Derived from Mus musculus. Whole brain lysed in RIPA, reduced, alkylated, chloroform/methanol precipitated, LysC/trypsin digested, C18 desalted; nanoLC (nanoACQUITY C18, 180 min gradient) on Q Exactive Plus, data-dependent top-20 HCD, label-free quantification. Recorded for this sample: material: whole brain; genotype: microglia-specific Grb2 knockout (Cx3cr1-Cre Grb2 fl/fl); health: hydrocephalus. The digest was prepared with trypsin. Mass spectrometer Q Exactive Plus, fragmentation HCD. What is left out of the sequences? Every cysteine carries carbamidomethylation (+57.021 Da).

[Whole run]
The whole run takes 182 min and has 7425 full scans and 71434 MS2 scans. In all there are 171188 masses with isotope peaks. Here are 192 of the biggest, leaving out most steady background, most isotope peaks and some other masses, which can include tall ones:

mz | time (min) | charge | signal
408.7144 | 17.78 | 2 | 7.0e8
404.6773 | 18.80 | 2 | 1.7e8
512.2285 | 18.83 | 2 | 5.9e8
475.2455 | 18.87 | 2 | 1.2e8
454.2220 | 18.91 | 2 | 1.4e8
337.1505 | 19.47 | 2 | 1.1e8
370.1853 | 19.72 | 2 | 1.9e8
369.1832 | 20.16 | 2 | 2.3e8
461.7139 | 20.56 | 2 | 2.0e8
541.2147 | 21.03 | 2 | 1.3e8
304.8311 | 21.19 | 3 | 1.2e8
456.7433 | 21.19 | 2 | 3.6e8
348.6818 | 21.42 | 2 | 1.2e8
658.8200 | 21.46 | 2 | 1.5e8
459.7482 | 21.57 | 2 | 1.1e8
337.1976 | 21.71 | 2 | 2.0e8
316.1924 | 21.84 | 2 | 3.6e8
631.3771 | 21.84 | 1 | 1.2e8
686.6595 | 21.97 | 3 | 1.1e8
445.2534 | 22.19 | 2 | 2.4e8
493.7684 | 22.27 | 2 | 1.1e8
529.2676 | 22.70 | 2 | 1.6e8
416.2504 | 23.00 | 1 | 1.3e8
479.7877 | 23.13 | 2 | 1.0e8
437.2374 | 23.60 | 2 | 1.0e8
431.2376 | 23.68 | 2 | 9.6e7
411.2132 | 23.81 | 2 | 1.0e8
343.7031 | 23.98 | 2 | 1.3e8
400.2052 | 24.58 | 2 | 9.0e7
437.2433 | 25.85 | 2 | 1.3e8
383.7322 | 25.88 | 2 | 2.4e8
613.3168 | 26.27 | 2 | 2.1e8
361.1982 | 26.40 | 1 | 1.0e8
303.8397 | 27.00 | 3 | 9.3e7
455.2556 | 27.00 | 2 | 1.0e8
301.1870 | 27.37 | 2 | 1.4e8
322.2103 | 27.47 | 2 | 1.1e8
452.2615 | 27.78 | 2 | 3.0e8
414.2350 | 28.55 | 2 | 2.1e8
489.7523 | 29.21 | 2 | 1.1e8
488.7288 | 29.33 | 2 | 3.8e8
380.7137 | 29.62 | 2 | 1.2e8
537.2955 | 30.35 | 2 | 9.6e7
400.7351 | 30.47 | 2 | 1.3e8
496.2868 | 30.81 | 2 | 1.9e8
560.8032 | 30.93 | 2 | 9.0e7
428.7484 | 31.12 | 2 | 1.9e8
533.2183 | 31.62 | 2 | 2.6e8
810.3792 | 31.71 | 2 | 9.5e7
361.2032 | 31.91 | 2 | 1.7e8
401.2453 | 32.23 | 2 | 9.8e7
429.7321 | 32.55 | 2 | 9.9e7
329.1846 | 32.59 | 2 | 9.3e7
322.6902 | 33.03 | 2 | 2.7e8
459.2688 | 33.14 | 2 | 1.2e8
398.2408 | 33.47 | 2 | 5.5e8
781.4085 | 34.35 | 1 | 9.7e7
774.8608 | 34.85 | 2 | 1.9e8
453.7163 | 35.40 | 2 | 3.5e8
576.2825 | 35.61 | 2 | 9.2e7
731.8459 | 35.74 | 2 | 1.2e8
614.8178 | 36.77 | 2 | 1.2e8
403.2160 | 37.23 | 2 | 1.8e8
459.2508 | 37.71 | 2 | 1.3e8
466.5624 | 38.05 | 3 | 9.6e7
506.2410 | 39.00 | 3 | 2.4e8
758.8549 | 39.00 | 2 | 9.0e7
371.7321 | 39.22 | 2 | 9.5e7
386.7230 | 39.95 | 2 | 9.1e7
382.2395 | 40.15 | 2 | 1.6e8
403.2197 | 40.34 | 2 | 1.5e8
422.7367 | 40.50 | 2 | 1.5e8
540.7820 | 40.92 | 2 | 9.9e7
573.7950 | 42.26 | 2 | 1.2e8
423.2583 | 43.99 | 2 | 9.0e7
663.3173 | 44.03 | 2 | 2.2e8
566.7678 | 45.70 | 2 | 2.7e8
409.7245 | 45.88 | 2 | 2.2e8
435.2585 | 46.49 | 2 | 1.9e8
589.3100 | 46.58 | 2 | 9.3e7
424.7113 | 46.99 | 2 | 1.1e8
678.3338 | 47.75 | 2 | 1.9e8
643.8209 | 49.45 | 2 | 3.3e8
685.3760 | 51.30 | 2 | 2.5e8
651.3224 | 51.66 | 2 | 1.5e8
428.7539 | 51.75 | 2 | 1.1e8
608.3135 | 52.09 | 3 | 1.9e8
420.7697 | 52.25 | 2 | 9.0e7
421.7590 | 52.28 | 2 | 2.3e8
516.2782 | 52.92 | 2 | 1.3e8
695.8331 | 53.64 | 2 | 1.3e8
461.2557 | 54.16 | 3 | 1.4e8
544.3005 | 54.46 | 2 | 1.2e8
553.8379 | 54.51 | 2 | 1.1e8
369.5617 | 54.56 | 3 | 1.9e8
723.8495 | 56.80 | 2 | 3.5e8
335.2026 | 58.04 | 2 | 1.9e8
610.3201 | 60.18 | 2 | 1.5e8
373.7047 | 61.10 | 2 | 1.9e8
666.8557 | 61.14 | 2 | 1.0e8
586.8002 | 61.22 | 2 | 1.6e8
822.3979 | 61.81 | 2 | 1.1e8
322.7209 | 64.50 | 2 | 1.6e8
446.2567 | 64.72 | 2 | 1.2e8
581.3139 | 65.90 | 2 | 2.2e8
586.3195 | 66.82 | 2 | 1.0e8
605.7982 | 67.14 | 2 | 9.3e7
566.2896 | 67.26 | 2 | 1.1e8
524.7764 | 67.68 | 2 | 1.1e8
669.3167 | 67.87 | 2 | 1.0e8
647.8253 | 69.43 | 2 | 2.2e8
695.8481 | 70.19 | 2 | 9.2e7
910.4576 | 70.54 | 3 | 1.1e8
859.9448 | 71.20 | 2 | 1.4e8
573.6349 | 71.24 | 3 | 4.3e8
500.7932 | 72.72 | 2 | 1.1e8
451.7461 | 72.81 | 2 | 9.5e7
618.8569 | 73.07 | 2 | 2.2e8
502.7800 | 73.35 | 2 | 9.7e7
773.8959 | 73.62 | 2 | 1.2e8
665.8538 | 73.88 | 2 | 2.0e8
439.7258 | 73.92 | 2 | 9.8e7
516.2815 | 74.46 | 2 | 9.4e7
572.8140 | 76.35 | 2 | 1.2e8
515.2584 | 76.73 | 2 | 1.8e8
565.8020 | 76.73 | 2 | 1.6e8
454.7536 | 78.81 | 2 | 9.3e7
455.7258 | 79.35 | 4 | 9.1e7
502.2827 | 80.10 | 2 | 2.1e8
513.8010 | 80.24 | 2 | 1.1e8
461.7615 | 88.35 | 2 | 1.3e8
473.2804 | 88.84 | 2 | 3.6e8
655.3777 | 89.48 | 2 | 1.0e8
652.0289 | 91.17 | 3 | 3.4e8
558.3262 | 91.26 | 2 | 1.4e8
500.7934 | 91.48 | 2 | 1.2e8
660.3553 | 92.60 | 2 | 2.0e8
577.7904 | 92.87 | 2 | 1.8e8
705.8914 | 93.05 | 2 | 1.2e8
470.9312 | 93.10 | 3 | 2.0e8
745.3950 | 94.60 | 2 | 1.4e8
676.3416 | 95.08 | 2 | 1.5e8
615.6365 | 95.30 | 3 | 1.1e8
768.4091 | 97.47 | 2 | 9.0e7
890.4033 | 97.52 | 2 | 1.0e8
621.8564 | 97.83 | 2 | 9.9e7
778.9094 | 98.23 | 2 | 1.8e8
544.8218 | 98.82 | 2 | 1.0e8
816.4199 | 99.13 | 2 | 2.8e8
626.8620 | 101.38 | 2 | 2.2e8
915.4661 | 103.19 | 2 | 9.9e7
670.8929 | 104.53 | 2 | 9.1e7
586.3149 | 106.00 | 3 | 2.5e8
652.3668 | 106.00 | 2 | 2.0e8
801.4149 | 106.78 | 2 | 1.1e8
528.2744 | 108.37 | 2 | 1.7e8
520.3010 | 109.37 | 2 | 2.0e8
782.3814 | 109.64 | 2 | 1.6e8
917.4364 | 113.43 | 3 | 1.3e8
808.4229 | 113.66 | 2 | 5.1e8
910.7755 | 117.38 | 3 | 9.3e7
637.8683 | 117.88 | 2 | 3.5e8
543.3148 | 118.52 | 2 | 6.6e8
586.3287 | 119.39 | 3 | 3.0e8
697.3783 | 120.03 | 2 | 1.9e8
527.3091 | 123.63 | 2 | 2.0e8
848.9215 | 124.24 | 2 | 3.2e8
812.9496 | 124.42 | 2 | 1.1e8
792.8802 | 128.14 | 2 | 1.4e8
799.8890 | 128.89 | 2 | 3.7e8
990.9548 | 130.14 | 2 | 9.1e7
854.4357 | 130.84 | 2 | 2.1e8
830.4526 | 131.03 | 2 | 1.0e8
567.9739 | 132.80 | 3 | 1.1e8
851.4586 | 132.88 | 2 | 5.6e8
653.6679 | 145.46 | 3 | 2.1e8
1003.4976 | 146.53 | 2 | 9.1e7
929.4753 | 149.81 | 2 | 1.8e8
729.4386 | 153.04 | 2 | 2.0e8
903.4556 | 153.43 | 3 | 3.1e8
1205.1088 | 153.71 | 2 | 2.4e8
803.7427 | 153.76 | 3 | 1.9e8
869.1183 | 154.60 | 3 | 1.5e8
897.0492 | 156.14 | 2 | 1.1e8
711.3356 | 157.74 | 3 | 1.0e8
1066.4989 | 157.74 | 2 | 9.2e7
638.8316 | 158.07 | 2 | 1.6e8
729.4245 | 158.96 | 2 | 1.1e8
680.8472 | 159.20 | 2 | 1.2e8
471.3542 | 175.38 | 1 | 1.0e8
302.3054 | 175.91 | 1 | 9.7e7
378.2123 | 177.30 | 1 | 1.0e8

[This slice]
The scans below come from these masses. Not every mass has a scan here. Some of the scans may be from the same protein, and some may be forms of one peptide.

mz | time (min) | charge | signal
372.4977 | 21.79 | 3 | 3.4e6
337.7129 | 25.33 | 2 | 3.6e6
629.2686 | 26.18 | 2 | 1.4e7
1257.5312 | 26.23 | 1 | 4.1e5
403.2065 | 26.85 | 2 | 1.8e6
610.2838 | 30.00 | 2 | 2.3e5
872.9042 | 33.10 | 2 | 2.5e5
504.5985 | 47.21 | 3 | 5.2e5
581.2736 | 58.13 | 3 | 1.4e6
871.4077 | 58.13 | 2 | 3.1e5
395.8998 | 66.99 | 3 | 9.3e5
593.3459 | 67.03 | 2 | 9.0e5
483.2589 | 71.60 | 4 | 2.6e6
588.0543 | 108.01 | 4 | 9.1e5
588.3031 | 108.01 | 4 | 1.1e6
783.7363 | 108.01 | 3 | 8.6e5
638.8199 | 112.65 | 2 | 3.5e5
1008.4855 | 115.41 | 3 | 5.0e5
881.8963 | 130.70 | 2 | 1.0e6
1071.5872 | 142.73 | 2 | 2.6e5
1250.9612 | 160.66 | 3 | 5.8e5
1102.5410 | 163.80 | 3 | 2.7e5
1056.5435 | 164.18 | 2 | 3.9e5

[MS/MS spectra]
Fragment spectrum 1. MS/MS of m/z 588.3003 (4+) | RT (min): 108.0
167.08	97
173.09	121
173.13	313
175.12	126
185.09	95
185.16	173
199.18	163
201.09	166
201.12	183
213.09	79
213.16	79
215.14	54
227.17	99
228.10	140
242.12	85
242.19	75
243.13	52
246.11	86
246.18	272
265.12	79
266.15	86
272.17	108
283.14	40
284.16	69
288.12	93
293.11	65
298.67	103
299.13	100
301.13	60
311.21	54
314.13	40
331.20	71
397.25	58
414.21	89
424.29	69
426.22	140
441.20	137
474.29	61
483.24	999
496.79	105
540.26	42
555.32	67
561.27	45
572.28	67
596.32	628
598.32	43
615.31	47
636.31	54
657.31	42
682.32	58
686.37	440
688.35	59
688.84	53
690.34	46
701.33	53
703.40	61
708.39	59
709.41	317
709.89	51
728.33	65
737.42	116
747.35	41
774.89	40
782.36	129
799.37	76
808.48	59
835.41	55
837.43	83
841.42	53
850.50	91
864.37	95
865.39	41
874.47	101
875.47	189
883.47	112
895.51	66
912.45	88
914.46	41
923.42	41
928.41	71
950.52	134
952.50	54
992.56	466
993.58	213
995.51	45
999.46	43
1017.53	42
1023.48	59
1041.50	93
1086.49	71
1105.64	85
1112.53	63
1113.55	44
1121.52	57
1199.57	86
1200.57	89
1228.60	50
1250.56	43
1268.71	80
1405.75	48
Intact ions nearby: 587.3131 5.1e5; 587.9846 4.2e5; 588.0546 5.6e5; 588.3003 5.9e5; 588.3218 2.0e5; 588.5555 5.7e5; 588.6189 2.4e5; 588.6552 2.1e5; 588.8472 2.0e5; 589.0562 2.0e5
Peak annotations: 175.12 (y1), 228.10 (b3-H2O), 242.12 (y5++), 246.11 (b3), 266.15 (int. PSV-H2O), 284.16 (int. PSV), 288.12 (int. SAE), 298.67 (y6++), 299.13 (b4-H2O), 397.25 (int. IPSV), 414.21 (int. IHY), 426.22 (y4), 483.24 (y5), 496.79 (y10++), 596.32 (y6), 709.41 (y7), 808.48 (y8), 895.51 (y9), 992.56 (y10), 1017.53 (y19++), 1105.64 (y11), 1268.71 (y12)
Likeliest peptide: SASAEAAN(deam)EIHYIPSVLIGGHGR [85%]
Source protein: Astrotactin-1 (Astn1, Q61137)

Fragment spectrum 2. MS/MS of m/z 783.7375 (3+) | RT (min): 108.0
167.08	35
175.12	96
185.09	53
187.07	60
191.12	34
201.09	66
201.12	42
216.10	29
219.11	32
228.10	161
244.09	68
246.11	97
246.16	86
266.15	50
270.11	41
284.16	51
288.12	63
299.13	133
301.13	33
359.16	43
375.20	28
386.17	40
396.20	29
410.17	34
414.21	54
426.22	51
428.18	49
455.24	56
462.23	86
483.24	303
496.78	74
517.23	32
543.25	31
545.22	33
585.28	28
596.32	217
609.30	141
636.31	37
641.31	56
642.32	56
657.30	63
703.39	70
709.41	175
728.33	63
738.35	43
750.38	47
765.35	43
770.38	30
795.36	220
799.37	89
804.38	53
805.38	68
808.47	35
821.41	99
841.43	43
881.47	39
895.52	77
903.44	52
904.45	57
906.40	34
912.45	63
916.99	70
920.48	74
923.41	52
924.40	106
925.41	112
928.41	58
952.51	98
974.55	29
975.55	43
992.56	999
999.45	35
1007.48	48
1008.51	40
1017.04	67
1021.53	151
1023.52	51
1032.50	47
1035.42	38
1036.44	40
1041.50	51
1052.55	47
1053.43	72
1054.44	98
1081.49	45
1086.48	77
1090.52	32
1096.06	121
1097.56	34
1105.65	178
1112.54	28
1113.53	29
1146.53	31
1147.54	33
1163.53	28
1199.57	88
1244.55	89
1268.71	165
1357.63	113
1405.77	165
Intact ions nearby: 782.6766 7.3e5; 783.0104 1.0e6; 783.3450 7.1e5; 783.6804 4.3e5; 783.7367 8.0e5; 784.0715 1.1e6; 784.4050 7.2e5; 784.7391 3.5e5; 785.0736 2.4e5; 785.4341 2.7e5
Against scan 1, the neutral mass is about 0.98 Da lighter. The peaks in common include scan 1's y6, y7, y8, y9, y10, y10++, y11 and y12. Shifted by that mass, divided by the ion's charge: that scan's y19++ to 1017.04.
Peak annotations: 167.08 (int. PS-H2O), 175.12 (y1), 185.09 (int. PS), 201.09 (int. AE), 216.10 (int. NE-CO), 228.10 (b3-H2O), 244.09 (int. NE), 246.11 (b3), 266.15 (int. PSV-H2O), 270.11 (int. SAE-H2O), 284.16 (int. PSV), 288.12 (int. SAE), 299.13 (b4-H2O), 301.13 (int. HY), 359.16 (int. ASAE), 386.17 (int. EAAN), 414.21 (int. IHY), 426.22 (y4), 428.18 (b5-H2O), 483.24 (y5), 496.78 (y10++), 517.23 (b6), 596.32 (y6), 703.39 (y13++), 709.41 (y7), 808.47 (y8), 881.47 (y16++), 895.52 (y9), 916.99 (y17++), 952.51 (y18++), 974.55 (y10-H2O), 992.56 (y10), 1008.51 (y19-NH3++), 1017.04 (y19++), 1052.55 (y20++), 1081.49 (b11), 1096.06 (y21++), 1105.65 (y11), 1244.55 (b12), 1268.71 (y12), 1357.63 (b13), 1405.77 (y13)
Likeliest peptide: SASAEAANEIHYIPSVLIGGHGR [99%]
Source protein: Astrotactin-1 (Astn1, Q61137)
Probably mixed in: AFVHWYVGEGM(ox)EEGEFSEAR/3 at m/z 782.68, with 219.11 (b2), 246.16 (y2), 375.20 (y3), 455.24 (b4), 462.23 (y4), 609.30 (y5), 641.31 (b5), 795.36 (y7), 804.38 (b6), 903.44 (b7), 924.40 (y8)

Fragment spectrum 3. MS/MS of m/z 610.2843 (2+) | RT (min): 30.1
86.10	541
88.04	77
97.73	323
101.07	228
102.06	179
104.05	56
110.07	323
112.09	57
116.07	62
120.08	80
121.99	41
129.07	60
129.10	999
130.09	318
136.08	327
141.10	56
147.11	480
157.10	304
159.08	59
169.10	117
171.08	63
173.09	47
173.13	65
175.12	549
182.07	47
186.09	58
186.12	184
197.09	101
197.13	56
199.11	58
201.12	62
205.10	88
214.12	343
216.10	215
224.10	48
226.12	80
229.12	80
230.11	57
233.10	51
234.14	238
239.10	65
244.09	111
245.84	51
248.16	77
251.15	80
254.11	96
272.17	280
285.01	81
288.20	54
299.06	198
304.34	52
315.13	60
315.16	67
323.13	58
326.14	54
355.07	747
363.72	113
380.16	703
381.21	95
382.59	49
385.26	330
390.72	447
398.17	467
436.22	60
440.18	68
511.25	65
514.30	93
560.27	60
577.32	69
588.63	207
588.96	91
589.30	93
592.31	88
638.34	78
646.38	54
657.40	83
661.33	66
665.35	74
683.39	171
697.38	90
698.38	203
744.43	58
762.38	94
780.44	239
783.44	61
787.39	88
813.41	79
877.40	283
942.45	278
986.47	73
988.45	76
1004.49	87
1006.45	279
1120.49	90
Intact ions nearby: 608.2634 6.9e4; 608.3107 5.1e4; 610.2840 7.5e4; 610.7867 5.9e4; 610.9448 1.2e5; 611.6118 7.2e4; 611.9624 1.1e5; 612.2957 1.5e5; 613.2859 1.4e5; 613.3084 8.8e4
Peak annotations: 86.10 (imm L/I), 88.04 (imm D), 102.06 (imm E), 104.05 (imm M), 112.09 (imm R-NH3), 175.12 (y1), 186.12 (a2), 197.09 (b2-NH3), 214.12 (b2), 288.20 (y2), 315.16 (a3), 326.14 (b3-NH3), 385.26 (y3), 440.18 (b4-H2O), 514.30 (y4), 661.33 (y5), 698.38 (y6-CH4SO), 762.38 (y6), 813.41 (y7-CH4SO), 877.40 (y7), 942.45 (y8-CH4SO), 988.45 (y8-H2O), 1006.45 (y8), 1120.49 (y9)
Likeliest peptide: VNEDTM(ox)EPLR [99%]
Source protein: Long-chain fatty acid transport protein 1 (Slc27a1, Q60714)

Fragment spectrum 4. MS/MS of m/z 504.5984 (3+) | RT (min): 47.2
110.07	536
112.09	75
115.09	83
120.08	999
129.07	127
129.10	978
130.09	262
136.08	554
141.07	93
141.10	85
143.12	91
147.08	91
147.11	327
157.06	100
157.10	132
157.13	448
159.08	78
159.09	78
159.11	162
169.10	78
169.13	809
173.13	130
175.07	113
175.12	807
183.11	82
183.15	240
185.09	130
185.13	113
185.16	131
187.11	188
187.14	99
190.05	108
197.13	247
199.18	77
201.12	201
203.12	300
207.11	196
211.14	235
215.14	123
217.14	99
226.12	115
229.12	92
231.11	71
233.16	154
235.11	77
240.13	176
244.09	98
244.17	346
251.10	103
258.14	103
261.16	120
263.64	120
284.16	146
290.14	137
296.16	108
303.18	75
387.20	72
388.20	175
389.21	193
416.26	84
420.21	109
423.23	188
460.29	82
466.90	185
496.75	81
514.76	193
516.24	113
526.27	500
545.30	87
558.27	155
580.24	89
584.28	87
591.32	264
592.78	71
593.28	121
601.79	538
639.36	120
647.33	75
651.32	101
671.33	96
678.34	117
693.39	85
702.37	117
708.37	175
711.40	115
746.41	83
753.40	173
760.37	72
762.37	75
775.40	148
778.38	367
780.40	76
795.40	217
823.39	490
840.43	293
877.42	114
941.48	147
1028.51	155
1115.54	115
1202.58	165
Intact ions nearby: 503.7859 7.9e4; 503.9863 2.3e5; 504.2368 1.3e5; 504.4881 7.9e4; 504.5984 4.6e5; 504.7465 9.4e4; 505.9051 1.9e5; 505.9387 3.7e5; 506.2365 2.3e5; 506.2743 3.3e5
Peak annotations: 110.07 (imm H), 112.09 (imm R-NH3), 175.12 (y1), 183.15 (a2), 211.14 (b2), 263.64 (y4++), 284.16 (int. PVS), 290.14 (y2), 389.21 (y3), 466.90 (y13+++), 514.76 (y9++), 526.27 (y4), 558.27 (y10++), 592.78 (y11-H2O++), 593.28 (y11-NH3++), 601.79 (y11++), 639.36 (y5), 651.32 (y12++), 753.40 (y6), 823.39 (y7-NH3), 840.43 (y7), 941.48 (y8), 1028.51 (y9), 1115.54 (y10), 1202.58 (y11)
Likeliest peptide: LPVSSSTSNLHVDR [99%]
Source protein: Tetratricopeptide repeat protein 7B (Ttc7b, E9Q6P5)

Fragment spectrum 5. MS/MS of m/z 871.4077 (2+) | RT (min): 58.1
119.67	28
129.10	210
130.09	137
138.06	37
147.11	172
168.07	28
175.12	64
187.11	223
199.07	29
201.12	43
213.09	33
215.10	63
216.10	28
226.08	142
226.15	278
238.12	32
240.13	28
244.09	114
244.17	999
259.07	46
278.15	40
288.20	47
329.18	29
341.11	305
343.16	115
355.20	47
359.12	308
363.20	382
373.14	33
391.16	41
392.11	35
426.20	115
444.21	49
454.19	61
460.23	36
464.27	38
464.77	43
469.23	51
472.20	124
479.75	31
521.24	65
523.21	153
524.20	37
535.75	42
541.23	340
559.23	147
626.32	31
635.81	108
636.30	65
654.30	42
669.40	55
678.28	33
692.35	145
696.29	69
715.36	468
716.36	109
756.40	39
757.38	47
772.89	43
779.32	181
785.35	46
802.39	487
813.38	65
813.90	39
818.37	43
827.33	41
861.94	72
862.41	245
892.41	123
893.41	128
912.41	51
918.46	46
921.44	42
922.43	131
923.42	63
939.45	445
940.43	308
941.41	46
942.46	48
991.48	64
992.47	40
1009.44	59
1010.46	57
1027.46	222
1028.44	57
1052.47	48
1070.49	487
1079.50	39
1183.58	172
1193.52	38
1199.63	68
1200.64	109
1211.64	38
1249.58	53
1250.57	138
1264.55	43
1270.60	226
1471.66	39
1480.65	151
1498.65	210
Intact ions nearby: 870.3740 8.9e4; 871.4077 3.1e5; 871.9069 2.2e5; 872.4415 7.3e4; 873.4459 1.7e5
Peak annotations: 129.10 (y1-H2O), 130.09 (y1-NH3), 147.11 (y1), 201.12 (int. LS), 216.10 (a2), 226.08 (b2-H2O), 226.15 (y2-H2O), 244.09 (b2), 244.17 (y2), 341.11 (b3-H2O), 343.16 (int. NDL), 355.20 (y3-H2O), 359.12 (b3), 444.21 (a4), 454.19 (b4-H2O), 460.23 (y4), 472.20 (b4), 535.75 (y10++), 541.23 (b5-H2O), 559.23 (b5), 635.81 (y12++), 654.30 (b6-H2O), 692.35 (y13++), 715.36 (y7), 785.35 (b7-H2O), 802.39 (y8), 862.41 (p-H2O++), 921.44 (y9-H2O), 922.43 (y9-NH3), 939.45 (y9), 1009.44 (b9-H2O), 1027.46 (b9), 1052.47 (y10-H2O), 1070.49 (y10), 1183.58 (y11), 1193.52 (b11-H2O), 1264.55 (b12-H2O), 1270.60 (y12), 1480.65 (b14-H2O), 1498.65 (b14)
Likeliest peptide: ENDLSIMHSPSASEPK [99%]
Source protein: Astrotactin-1 (Astn1, Q61137)
Probably mixed in: DVEM(ox)GNSVIEENEMK/2 at m/z 870.38, with 215.10 (b2), 278.15 (y2), 521.24 (y4), 779.32 (y6), 892.41 (y7), 991.48 (y8)

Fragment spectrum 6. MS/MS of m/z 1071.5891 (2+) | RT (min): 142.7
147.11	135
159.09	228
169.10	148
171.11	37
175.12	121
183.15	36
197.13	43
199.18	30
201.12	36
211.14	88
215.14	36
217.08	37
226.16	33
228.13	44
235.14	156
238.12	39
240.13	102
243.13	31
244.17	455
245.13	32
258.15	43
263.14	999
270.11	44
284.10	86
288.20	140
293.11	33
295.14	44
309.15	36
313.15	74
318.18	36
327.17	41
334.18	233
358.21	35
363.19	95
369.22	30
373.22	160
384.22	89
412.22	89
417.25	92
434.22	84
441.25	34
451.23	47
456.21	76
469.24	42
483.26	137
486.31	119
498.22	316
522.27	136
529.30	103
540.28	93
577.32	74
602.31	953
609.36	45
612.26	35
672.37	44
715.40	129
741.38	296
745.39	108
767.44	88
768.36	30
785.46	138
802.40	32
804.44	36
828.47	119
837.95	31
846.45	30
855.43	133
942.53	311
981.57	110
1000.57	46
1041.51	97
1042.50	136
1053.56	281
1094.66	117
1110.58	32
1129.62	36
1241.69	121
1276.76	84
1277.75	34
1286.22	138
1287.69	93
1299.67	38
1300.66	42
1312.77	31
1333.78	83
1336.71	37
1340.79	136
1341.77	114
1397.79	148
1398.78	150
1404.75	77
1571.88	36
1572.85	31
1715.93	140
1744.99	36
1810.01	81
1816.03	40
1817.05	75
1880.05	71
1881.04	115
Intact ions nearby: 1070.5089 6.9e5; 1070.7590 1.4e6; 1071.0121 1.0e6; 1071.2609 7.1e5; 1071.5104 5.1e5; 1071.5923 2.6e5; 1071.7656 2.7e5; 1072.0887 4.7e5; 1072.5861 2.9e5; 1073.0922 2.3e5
Peak annotations: 183.15 (a2), 211.14 (b2), 228.13 (int. GVA), 240.13 (int. TGV-H2O), 245.13 (y2-H2O), 258.15 (int. TGV), 263.14 (y2), 313.15 (int. GPGT), 334.18 (y3), 358.21 (b3), 373.22 (int. PFK), 412.22 (int. PGTGV), 483.26 (int. PGTGVA), 486.31 (b4), 609.36 (int. PTTPVI), 672.37 (int. PFKPTT), 745.39 (y8), 767.44 (b7-H2O), 785.46 (b7), 802.40 (y9), 846.45 (b17-H2O++), 981.57 (b9), 1094.66 (b10), 1241.69 (b11), 1276.76 (b12-CH4SO), 1333.78 (b13-CH4SO), 1397.79 (b13), 1398.78 (b13 13C), 1744.99 (b18-CH4SO), 1816.03 (b19-CH4SO), 1817.05 (b19-CH4SO 13C), 1880.05 (b19)
Likeliest peptide: LPFKPTTPVIM(ox)VGPGTGVAPF [99%]
Source protein: NADPH--cytochrome P450 reductase (Por, P37040)

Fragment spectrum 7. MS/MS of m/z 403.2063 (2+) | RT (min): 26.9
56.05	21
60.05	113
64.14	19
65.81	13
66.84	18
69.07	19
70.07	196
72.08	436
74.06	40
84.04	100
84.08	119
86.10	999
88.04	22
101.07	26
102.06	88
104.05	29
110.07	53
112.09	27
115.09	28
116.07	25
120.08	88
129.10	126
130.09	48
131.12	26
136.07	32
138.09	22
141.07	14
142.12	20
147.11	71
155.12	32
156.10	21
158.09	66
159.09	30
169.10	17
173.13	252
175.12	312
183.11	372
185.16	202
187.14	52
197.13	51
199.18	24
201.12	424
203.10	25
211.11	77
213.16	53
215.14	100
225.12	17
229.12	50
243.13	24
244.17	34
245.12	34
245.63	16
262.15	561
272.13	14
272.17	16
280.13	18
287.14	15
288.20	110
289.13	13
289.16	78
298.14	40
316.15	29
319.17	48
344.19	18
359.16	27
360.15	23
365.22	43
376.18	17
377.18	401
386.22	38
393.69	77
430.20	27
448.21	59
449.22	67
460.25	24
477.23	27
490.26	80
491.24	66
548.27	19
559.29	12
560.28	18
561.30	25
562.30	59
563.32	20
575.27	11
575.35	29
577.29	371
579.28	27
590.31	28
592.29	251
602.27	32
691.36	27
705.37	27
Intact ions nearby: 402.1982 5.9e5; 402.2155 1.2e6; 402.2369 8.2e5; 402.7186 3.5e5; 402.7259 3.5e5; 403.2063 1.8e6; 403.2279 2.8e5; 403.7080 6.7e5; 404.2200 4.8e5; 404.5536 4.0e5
Peak annotations: 60.05 (imm S), 72.08 (imm V), 84.04 (imm E-H2O), 86.10 (imm L/I), 88.04 (imm D), 102.06 (a1), 112.09 (imm R-NH3), 158.09 (y1-NH3), 175.12 (y1), 201.12 (a2), 211.11 (b2-H2O), 229.12 (b2), 245.12 (y2-NH3), 245.63 (y4++), 262.15 (y2), 298.14 (b3-H2O), 316.15 (b3), 359.16 (y3-H2O), 360.15 (y3-NH3), 377.18 (y3), 490.26 (y4), 559.29 (y5-H2O), 577.29 (y5)
Likeliest peptide: EVSLDSR [95%]
Source protein: Regulator of G-protein signaling 17 (Rgs17, Q9QZB0) (or a close relative)

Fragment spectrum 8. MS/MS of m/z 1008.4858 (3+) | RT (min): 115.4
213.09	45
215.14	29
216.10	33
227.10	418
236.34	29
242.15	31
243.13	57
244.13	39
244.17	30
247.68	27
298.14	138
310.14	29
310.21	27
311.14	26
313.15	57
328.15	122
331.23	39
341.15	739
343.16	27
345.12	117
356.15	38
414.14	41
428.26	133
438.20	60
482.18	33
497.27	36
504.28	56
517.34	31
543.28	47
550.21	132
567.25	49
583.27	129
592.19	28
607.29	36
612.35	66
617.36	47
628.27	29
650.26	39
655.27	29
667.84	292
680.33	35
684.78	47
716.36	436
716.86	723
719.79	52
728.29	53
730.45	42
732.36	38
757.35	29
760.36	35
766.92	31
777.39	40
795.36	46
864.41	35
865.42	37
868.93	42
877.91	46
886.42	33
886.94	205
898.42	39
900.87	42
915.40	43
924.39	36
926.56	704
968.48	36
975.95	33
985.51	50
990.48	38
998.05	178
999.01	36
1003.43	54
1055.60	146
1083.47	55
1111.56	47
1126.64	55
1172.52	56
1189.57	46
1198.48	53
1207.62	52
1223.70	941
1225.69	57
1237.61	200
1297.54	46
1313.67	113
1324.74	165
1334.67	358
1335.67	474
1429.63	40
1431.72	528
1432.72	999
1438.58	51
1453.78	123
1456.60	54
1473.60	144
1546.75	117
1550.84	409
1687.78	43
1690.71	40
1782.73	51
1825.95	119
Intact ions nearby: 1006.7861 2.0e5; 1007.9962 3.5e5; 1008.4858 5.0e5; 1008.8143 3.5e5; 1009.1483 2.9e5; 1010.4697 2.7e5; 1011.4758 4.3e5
Peak annotations: 244.13 (y4-NH3++), 298.14 (int. PAE), 310.14 (int. PET-H2O), 310.21 (int. PVL), 328.15 (int. PET), 345.12 (b3), 414.14 (b4-H2O), 504.28 (y4), 550.21 (b9++), 592.19 (b5), 612.35 (y11++), 617.36 (y5), 650.26 (b11++), 684.78 (b12-H2O++), 728.29 (b13-H2O++), 766.92 (y14-H2O++), 900.87 (b16++), 926.56 (y8), 1055.60 (y9), 1111.56 (y20++), 1126.64 (y10), 1198.48 (b10), 1207.62 (y22-H2O++), 1223.70 (y11), 1324.74 (y12), 1453.78 (y13), 1550.84 (y14), 1782.73 (b16-H2O), 1825.95 (y17)
Likeliest peptide: CPSSCPLCHVTSSPETPAEPVLLEVTR [99%]
Source protein: Astrotactin-1 (Astn1, Q61137)
Probably mixed in: LEPENPPPYEEAMSVALK/2 at m/z 1007.50, with 243.13 (b2), 331.23 (y3), 583.27 (b5), 680.33 (b6), 1237.61 (y11), 1334.67 (y12), 1431.72 (y13)

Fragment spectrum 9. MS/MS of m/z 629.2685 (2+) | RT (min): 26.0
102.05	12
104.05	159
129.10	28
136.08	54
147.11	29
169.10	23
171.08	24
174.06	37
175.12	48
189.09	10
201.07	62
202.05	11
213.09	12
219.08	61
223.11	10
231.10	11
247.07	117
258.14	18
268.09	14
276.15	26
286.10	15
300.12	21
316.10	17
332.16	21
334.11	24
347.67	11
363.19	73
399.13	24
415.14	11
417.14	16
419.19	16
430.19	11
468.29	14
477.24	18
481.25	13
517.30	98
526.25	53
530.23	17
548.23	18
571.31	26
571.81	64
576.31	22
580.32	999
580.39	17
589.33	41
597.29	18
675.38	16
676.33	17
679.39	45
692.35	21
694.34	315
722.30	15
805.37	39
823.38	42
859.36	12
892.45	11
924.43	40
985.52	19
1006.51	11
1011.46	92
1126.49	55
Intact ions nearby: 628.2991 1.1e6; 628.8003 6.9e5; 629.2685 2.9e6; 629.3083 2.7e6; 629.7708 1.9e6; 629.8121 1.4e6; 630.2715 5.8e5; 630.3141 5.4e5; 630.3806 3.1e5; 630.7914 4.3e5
Peak annotations: 102.05 (imm E), 104.05 (imm M), 129.10 (y1-H2O), 136.08 (imm Y), 147.11 (y1), 169.10 (int. PA), 171.08 (int. ST-H2O), 189.09 (int. ST), 213.09 (int. TE-H2O), 219.08 (a2), 231.10 (int. TE), 247.07 (b2), 258.14 (y2-H2O), 276.15 (y2), 316.10 (b3-H2O), 332.16 (int. PAY), 334.11 (b3), 347.67 (y6++), 363.19 (y3), 417.14 (b4-H2O), 419.19 (int. PAYS), 526.25 (y4), 548.23 (int. PAYSE), 597.29 (y5), 676.33 (y6-H2O), 694.34 (y6), 805.37 (y7-H2O), 823.38 (y7), 924.43 (y8), 1011.46 (y9), 1126.49 (y10)
Likeliest peptide: MDSTEPAYSEK [99%]
Source protein: Elongation factor 1-alpha 2 (Eef1a2, P62631)

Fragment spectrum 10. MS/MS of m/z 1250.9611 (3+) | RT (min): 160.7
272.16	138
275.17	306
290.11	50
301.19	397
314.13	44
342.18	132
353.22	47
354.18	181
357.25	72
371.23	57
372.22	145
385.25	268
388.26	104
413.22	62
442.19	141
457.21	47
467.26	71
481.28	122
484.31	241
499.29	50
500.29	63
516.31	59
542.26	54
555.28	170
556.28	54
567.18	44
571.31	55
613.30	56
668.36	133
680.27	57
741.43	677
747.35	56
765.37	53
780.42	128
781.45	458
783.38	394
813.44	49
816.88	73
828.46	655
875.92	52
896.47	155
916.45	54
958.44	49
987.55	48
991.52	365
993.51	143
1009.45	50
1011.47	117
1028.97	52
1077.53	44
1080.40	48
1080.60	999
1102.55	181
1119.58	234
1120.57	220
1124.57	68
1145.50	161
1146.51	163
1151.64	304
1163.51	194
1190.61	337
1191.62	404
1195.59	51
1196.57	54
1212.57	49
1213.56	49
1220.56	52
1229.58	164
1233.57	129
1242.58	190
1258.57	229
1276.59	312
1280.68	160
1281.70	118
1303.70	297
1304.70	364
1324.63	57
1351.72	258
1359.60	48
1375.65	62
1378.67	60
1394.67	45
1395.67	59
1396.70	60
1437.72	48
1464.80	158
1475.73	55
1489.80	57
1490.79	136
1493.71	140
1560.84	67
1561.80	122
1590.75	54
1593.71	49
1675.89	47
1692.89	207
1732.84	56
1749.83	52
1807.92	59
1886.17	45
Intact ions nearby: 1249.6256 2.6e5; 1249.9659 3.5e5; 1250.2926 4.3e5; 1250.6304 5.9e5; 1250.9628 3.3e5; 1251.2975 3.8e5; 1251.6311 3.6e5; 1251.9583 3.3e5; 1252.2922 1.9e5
Peak annotations: 301.19 (y3), 314.13 (int. PES), 342.18 (int. PML), 354.18 (int. QAPG), 372.22 (y4), 413.22 (int. PMLA), 442.19 (int. PDTQ), 481.28 (int. PLAQA), 500.29 (y5), 542.26 (int. PMLAE), 555.28 (int. PDTQL), 567.18 (b5), 613.30 (int. PMLAEA), 668.36 (int. PDTQLL), 680.27 (b6), 781.45 (y8), 1080.60 (y11), 1119.58 (y33+++), 1145.50 (b11-H2O), 1146.51 (b11-H2O 13C), 1151.64 (y12), 1163.51 (b11), 1258.57 (b12-H2O), 1276.59 (b12), 1280.68 (y13), 1351.72 (y14), 1464.80 (y15), 1675.89 (y17-NH3), 1692.89 (y17), 1807.92 (y18)
Likeliest peptide: FCSGDLGPESILPDTQLLDPMLAEAPTTPLAQAPGK [90%]
Source protein: Long-chain fatty acid transport protein 1 (Slc27a1, Q60714)

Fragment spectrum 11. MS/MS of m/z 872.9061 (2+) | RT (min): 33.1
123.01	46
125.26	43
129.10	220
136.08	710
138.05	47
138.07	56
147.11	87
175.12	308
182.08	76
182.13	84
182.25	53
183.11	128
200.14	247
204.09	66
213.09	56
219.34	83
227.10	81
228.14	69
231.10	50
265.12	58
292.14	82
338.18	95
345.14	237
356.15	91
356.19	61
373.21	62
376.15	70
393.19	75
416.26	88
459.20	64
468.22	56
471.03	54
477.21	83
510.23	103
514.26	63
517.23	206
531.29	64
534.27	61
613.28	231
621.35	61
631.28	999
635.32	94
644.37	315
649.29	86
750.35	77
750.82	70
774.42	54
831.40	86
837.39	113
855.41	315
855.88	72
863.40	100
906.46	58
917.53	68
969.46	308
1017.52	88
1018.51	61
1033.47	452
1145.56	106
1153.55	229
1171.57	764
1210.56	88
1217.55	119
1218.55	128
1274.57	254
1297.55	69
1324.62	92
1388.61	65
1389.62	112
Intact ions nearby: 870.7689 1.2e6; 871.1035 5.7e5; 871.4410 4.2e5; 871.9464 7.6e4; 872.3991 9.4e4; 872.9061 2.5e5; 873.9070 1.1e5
Peak annotations: 175.12 (y1), 200.14 (a2), 228.14 (b2), 338.18 (b3-H2O), 356.15 (int. PEE), 356.19 (b3), 416.26 (y3), 510.23 (b5-NH3), 514.26 (y4-NH3), 517.23 (y8++), 531.29 (y4), 863.40 (p-H2O++), 969.46 (y8-CH4SO), 1033.47 (y8), 1153.55 (y10-CH4SO), 1210.56 (y11-CH4SO), 1217.55 (y10), 1218.55 (y10 13C), 1274.57 (y11), 1388.61 (y12), 1389.62 (y12 13C)
Likeliest peptide: QVQNGPSPEEM(ox)DIQR picked at isotope +1 [99%]
Source protein: Ena/VASP-like protein (Evl, P70429)

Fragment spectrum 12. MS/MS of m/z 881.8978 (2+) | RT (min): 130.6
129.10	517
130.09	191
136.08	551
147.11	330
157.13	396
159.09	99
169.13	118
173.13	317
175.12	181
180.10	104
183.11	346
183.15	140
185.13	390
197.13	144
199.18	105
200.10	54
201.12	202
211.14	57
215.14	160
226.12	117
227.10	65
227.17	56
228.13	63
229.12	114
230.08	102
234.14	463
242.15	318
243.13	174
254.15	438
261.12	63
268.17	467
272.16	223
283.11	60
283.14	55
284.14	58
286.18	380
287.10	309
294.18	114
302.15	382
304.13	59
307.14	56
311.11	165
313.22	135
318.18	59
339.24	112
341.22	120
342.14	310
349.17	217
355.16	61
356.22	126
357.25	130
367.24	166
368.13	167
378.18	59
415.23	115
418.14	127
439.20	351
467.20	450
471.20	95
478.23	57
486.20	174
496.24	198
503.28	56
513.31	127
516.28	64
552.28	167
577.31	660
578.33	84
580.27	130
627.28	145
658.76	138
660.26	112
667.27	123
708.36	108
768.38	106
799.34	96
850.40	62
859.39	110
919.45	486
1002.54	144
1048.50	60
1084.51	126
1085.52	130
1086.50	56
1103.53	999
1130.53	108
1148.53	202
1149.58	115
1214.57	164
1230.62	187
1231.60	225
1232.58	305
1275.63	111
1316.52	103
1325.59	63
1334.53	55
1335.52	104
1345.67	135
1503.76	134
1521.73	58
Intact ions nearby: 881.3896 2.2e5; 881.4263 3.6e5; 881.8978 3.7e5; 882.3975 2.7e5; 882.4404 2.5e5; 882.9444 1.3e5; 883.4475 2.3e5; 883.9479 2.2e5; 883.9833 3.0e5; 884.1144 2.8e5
Peak annotations: 129.10 (y1-H2O), 130.09 (y1-NH3), 147.11 (y1), 159.09 (imm W), 287.10 (b3), 294.18 (y2), 418.14 (b4), 577.31 (y4), 660.26 (b6), 708.36 (y5), 919.45 (y7), 1085.52 (y9-H2O), 1086.50 (y9-NH3), 1103.53 (y9), 1214.57 (y10-H2O), 1232.58 (y10), 1345.67 (y11)
Likeliest peptide: GDNMLEPSPNMPWFK [99%]
Source protein: Elongation factor 1-alpha 2 (Eef1a2, P62631)

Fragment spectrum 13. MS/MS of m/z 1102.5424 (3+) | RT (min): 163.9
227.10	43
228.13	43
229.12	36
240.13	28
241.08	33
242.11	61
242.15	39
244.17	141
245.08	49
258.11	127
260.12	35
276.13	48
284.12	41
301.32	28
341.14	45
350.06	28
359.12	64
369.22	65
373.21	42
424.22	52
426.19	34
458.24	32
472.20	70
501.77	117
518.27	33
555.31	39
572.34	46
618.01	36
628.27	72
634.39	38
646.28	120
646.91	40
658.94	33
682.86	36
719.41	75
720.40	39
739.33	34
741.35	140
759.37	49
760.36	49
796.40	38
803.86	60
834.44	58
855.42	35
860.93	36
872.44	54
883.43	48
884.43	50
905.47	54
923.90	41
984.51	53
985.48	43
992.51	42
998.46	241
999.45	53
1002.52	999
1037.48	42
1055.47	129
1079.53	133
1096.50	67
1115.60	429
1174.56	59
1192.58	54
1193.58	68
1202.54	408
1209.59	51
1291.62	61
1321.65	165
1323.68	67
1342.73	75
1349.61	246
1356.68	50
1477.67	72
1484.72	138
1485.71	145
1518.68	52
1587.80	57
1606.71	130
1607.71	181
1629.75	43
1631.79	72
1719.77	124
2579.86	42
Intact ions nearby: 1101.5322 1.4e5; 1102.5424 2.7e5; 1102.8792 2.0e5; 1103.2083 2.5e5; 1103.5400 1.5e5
Peak annotations: 228.13 (int. NI), 229.12 (int. DL), 244.17 (y2), 245.08 (int. DE), 258.11 (int. QE), 276.13 (int. FQ), 284.12 (int. PAD), 359.12 (int. DEN), 472.20 (int. IDEN), 501.77 (y10++), 555.31 (y6-NH3), 572.34 (y6), 719.41 (y7), 739.33 (b13++), 803.86 (b14++), 834.44 (y8), 883.43 (b8), 884.43 (b8 13C), 905.47 (y9), 984.51 (y10-H2O), 985.48 (y10-NH3), 998.46 (b9), 1002.52 (y10), 1037.48 (b10-H2O), 1055.47 (b10), 1115.60 (y11), 1202.54 (b11), 1342.73 (y13), 1349.61 (b12), 1477.67 (b13), 1606.71 (b14), 1607.71 (b14 13C), 1719.77 (b15)
Likeliest peptide: VFVHGDDLDGFFQEIDENILPADFGGTLPK [99%]
Source protein: Retinaldehyde-binding protein 1 (Rlbp1, Q9Z275)

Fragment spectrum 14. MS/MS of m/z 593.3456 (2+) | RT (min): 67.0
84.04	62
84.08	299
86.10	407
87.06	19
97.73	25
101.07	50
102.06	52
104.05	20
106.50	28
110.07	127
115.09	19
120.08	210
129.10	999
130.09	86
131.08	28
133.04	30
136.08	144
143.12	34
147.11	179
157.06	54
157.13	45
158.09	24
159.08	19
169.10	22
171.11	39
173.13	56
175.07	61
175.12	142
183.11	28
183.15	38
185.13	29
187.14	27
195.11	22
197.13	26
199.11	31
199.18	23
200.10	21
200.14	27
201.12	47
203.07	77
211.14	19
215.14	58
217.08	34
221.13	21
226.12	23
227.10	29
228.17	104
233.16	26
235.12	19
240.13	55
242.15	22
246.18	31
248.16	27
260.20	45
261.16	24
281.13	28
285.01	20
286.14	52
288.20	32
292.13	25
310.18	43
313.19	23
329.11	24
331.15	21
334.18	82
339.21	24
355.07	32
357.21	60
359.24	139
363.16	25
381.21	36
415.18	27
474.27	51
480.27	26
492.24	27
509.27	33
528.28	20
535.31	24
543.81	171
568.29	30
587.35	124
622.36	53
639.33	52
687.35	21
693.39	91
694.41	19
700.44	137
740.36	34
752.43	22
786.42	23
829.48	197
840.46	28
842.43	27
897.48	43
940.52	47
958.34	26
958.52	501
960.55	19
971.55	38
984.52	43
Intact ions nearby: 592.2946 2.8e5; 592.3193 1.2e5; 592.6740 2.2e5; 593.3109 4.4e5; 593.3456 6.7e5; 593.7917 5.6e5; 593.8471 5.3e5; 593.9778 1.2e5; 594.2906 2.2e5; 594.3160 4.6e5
Peak annotations: 84.04 (imm E-H2O), 84.08 (imm K-NH3), 86.10 (imm L/I), 102.06 (imm E), 158.09 (y1-NH3), 175.12 (y1), 211.14 (b2-NH3), 228.17 (b2), 288.20 (y2), 357.21 (b3), 359.24 (y3), 474.27 (y4), 543.81 (y9++), 587.35 (y5), 694.41 (b6-H2O), 700.44 (y6), 829.48 (y7), 940.52 (y8-H2O), 958.52 (y8)
Likeliest peptide: VKEEIIDAIR [99%]
Source protein: Ena/VASP-like protein (Evl, P70429)

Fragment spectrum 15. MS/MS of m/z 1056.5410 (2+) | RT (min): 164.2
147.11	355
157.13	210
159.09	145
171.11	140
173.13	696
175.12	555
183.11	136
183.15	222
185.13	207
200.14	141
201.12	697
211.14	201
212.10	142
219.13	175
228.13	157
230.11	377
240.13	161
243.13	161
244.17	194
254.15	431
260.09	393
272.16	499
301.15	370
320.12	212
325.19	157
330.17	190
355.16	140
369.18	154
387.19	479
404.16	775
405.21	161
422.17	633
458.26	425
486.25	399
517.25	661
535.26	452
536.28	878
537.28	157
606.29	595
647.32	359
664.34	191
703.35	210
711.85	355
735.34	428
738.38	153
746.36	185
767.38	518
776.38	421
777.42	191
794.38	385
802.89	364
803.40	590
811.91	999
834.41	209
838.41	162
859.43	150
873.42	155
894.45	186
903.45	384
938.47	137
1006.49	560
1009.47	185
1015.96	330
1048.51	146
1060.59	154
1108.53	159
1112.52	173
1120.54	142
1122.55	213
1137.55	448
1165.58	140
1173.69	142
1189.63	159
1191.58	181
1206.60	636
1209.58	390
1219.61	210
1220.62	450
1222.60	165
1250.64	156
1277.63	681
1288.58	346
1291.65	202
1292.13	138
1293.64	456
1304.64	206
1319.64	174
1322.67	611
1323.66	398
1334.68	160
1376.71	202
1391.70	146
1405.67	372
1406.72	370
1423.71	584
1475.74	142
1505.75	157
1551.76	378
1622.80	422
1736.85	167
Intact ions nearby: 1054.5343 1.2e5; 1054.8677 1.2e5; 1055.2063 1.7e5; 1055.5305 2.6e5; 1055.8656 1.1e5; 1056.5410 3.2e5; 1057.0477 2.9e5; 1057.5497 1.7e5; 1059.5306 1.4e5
Peak annotations: 173.13 (a2), 183.11 (b2-H2O), 201.12 (b2), 219.13 (y2), 272.16 (y3-H2O), 301.15 (int. TQA), 330.17 (b3), 369.18 (b4-H2O), 387.19 (b4), 458.26 (a5), 486.25 (b5), 703.35 (b13-H2O++), 767.38 (b14-H2O++), 776.38 (b14++), 802.89 (b15-H2O++), 803.40 (b15-NH3++), 811.91 (b15++), 859.43 (b16-H2O++), 903.45 (b17-NH3++), 938.47 (b18-H2O++), 1108.53 (b10), 1191.58 (b11-H2O), 1209.58 (b11), 1304.64 (b12-H2O), 1322.67 (b12), 1423.71 (b13), 1551.76 (b14), 1622.80 (b15)
Likeliest peptide: SLEGVQDELHTLTQALSAIS [99%]
Source protein: Tyrosine 3-monooxygenase (Th, P24529)

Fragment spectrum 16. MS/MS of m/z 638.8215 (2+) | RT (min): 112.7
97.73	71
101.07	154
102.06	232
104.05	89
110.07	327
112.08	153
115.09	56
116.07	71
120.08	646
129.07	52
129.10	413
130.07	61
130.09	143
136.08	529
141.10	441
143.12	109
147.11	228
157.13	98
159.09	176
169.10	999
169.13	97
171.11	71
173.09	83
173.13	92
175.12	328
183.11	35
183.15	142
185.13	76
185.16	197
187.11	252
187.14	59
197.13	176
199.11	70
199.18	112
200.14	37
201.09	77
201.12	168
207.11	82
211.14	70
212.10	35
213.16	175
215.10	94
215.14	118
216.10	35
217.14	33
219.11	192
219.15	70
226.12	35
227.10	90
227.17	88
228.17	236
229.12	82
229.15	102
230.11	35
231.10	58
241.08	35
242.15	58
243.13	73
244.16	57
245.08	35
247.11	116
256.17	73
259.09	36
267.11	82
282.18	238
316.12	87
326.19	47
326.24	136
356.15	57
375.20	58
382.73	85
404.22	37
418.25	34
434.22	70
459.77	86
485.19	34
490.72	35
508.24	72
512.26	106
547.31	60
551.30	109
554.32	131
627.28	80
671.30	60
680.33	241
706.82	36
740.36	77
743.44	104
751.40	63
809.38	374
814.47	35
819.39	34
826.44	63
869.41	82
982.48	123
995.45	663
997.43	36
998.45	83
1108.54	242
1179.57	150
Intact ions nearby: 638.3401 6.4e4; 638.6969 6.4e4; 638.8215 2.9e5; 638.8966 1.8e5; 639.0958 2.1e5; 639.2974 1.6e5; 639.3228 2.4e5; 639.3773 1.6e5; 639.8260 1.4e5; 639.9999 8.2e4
Peak annotations: 101.07 (imm Q), 102.06 (imm E), 120.08 (imm F), 141.10 (a2), 159.09 (imm W), 169.10 (b2), 175.12 (y1), 282.18 (b3), 404.22 (y3), 551.30 (y4), 680.33 (y5), 809.38 (y6), 995.45 (y7), 1108.54 (y8), 1179.57 (y9)
Likeliest peptide: PAIWEEFTQR [99%]
Source protein: Long-chain fatty acid transport protein 1 (Slc27a1, Q60714)

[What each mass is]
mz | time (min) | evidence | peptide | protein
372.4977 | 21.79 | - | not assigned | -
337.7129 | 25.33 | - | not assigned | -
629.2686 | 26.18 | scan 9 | MDSTEPAYSEK | Eef1a2
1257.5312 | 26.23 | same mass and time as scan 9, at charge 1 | MDSTEPAYSEK | Eef1a2
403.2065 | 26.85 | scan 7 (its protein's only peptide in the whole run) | EVSLDSR | Rgs17 (or a close relative) (rests on one peptide)
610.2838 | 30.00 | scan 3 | VNEDTM(ox)EPLR | Slc27a1
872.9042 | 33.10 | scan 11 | QVQNGPSPEEM(ox)DIQR picked at isotope +1 | Evl
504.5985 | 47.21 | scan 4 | LPVSSSTSNLHVDR | Ttc7b
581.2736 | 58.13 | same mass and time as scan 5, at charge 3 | ENDLSIMHSPSASEPK | Astn1
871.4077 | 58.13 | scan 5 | ENDLSIMHSPSASEPK | Astn1
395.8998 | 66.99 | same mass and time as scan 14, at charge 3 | VKEEIIDAIR | Evl
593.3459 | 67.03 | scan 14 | VKEEIIDAIR | Evl
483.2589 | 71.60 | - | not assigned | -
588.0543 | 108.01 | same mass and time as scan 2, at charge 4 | SASAEAANEIHYIPSVLIGGHGR | Astn1
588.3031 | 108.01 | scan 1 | SASAEAAN(deam)EIHYIPSVLIGGHGR | Astn1
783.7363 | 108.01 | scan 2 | SASAEAANEIHYIPSVLIGGHGR | Astn1
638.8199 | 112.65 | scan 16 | PAIWEEFTQR | Slc27a1
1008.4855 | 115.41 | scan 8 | CPSSCPLCHVTSSPETPAEPVLLEVTR | Astn1
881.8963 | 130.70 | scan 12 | GDNMLEPSPNMPWFK | Eef1a2
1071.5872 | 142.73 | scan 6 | LPFKPTTPVIM(ox)VGPGTGVAPF | Por
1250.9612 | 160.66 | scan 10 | FCSGDLGPESILPDTQLLDPMLAEAPTTPLAQAPGK | Slc27a1
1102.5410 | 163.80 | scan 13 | VFVHGDDLDGFFQEIDENILPADFGGTLPK | Rlbp1
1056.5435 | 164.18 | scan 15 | SLEGVQDELHTLTQALSAIS | Th

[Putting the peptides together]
- Scans 1, 2, 5 and 8: 3 peptides of Astrotactin-1 (Astn1, Q61137). These scans cover residues 50-65, 192-214 and 947-973 of its 1302 residues.
- Scans 3, 10 and 16: 3 peptides of Long-chain fatty acid transport protein 1 (Slc27a1, Q60714). These scans cover residues 203-238, 368-377 and 424-433 of its 646 residues.
- Scans 9 and 12: 2 peptides of Elongation factor 1-alpha 2 (Eef1a2, P62631). These scans cover residues 155-165 and 198-212 of its 463 residues.
- Scans 11 and 14: 2 peptides of Ena/VASP-like protein (Evl, P70429). These scans cover residues 124-138 and 396-405 of its 414 residues.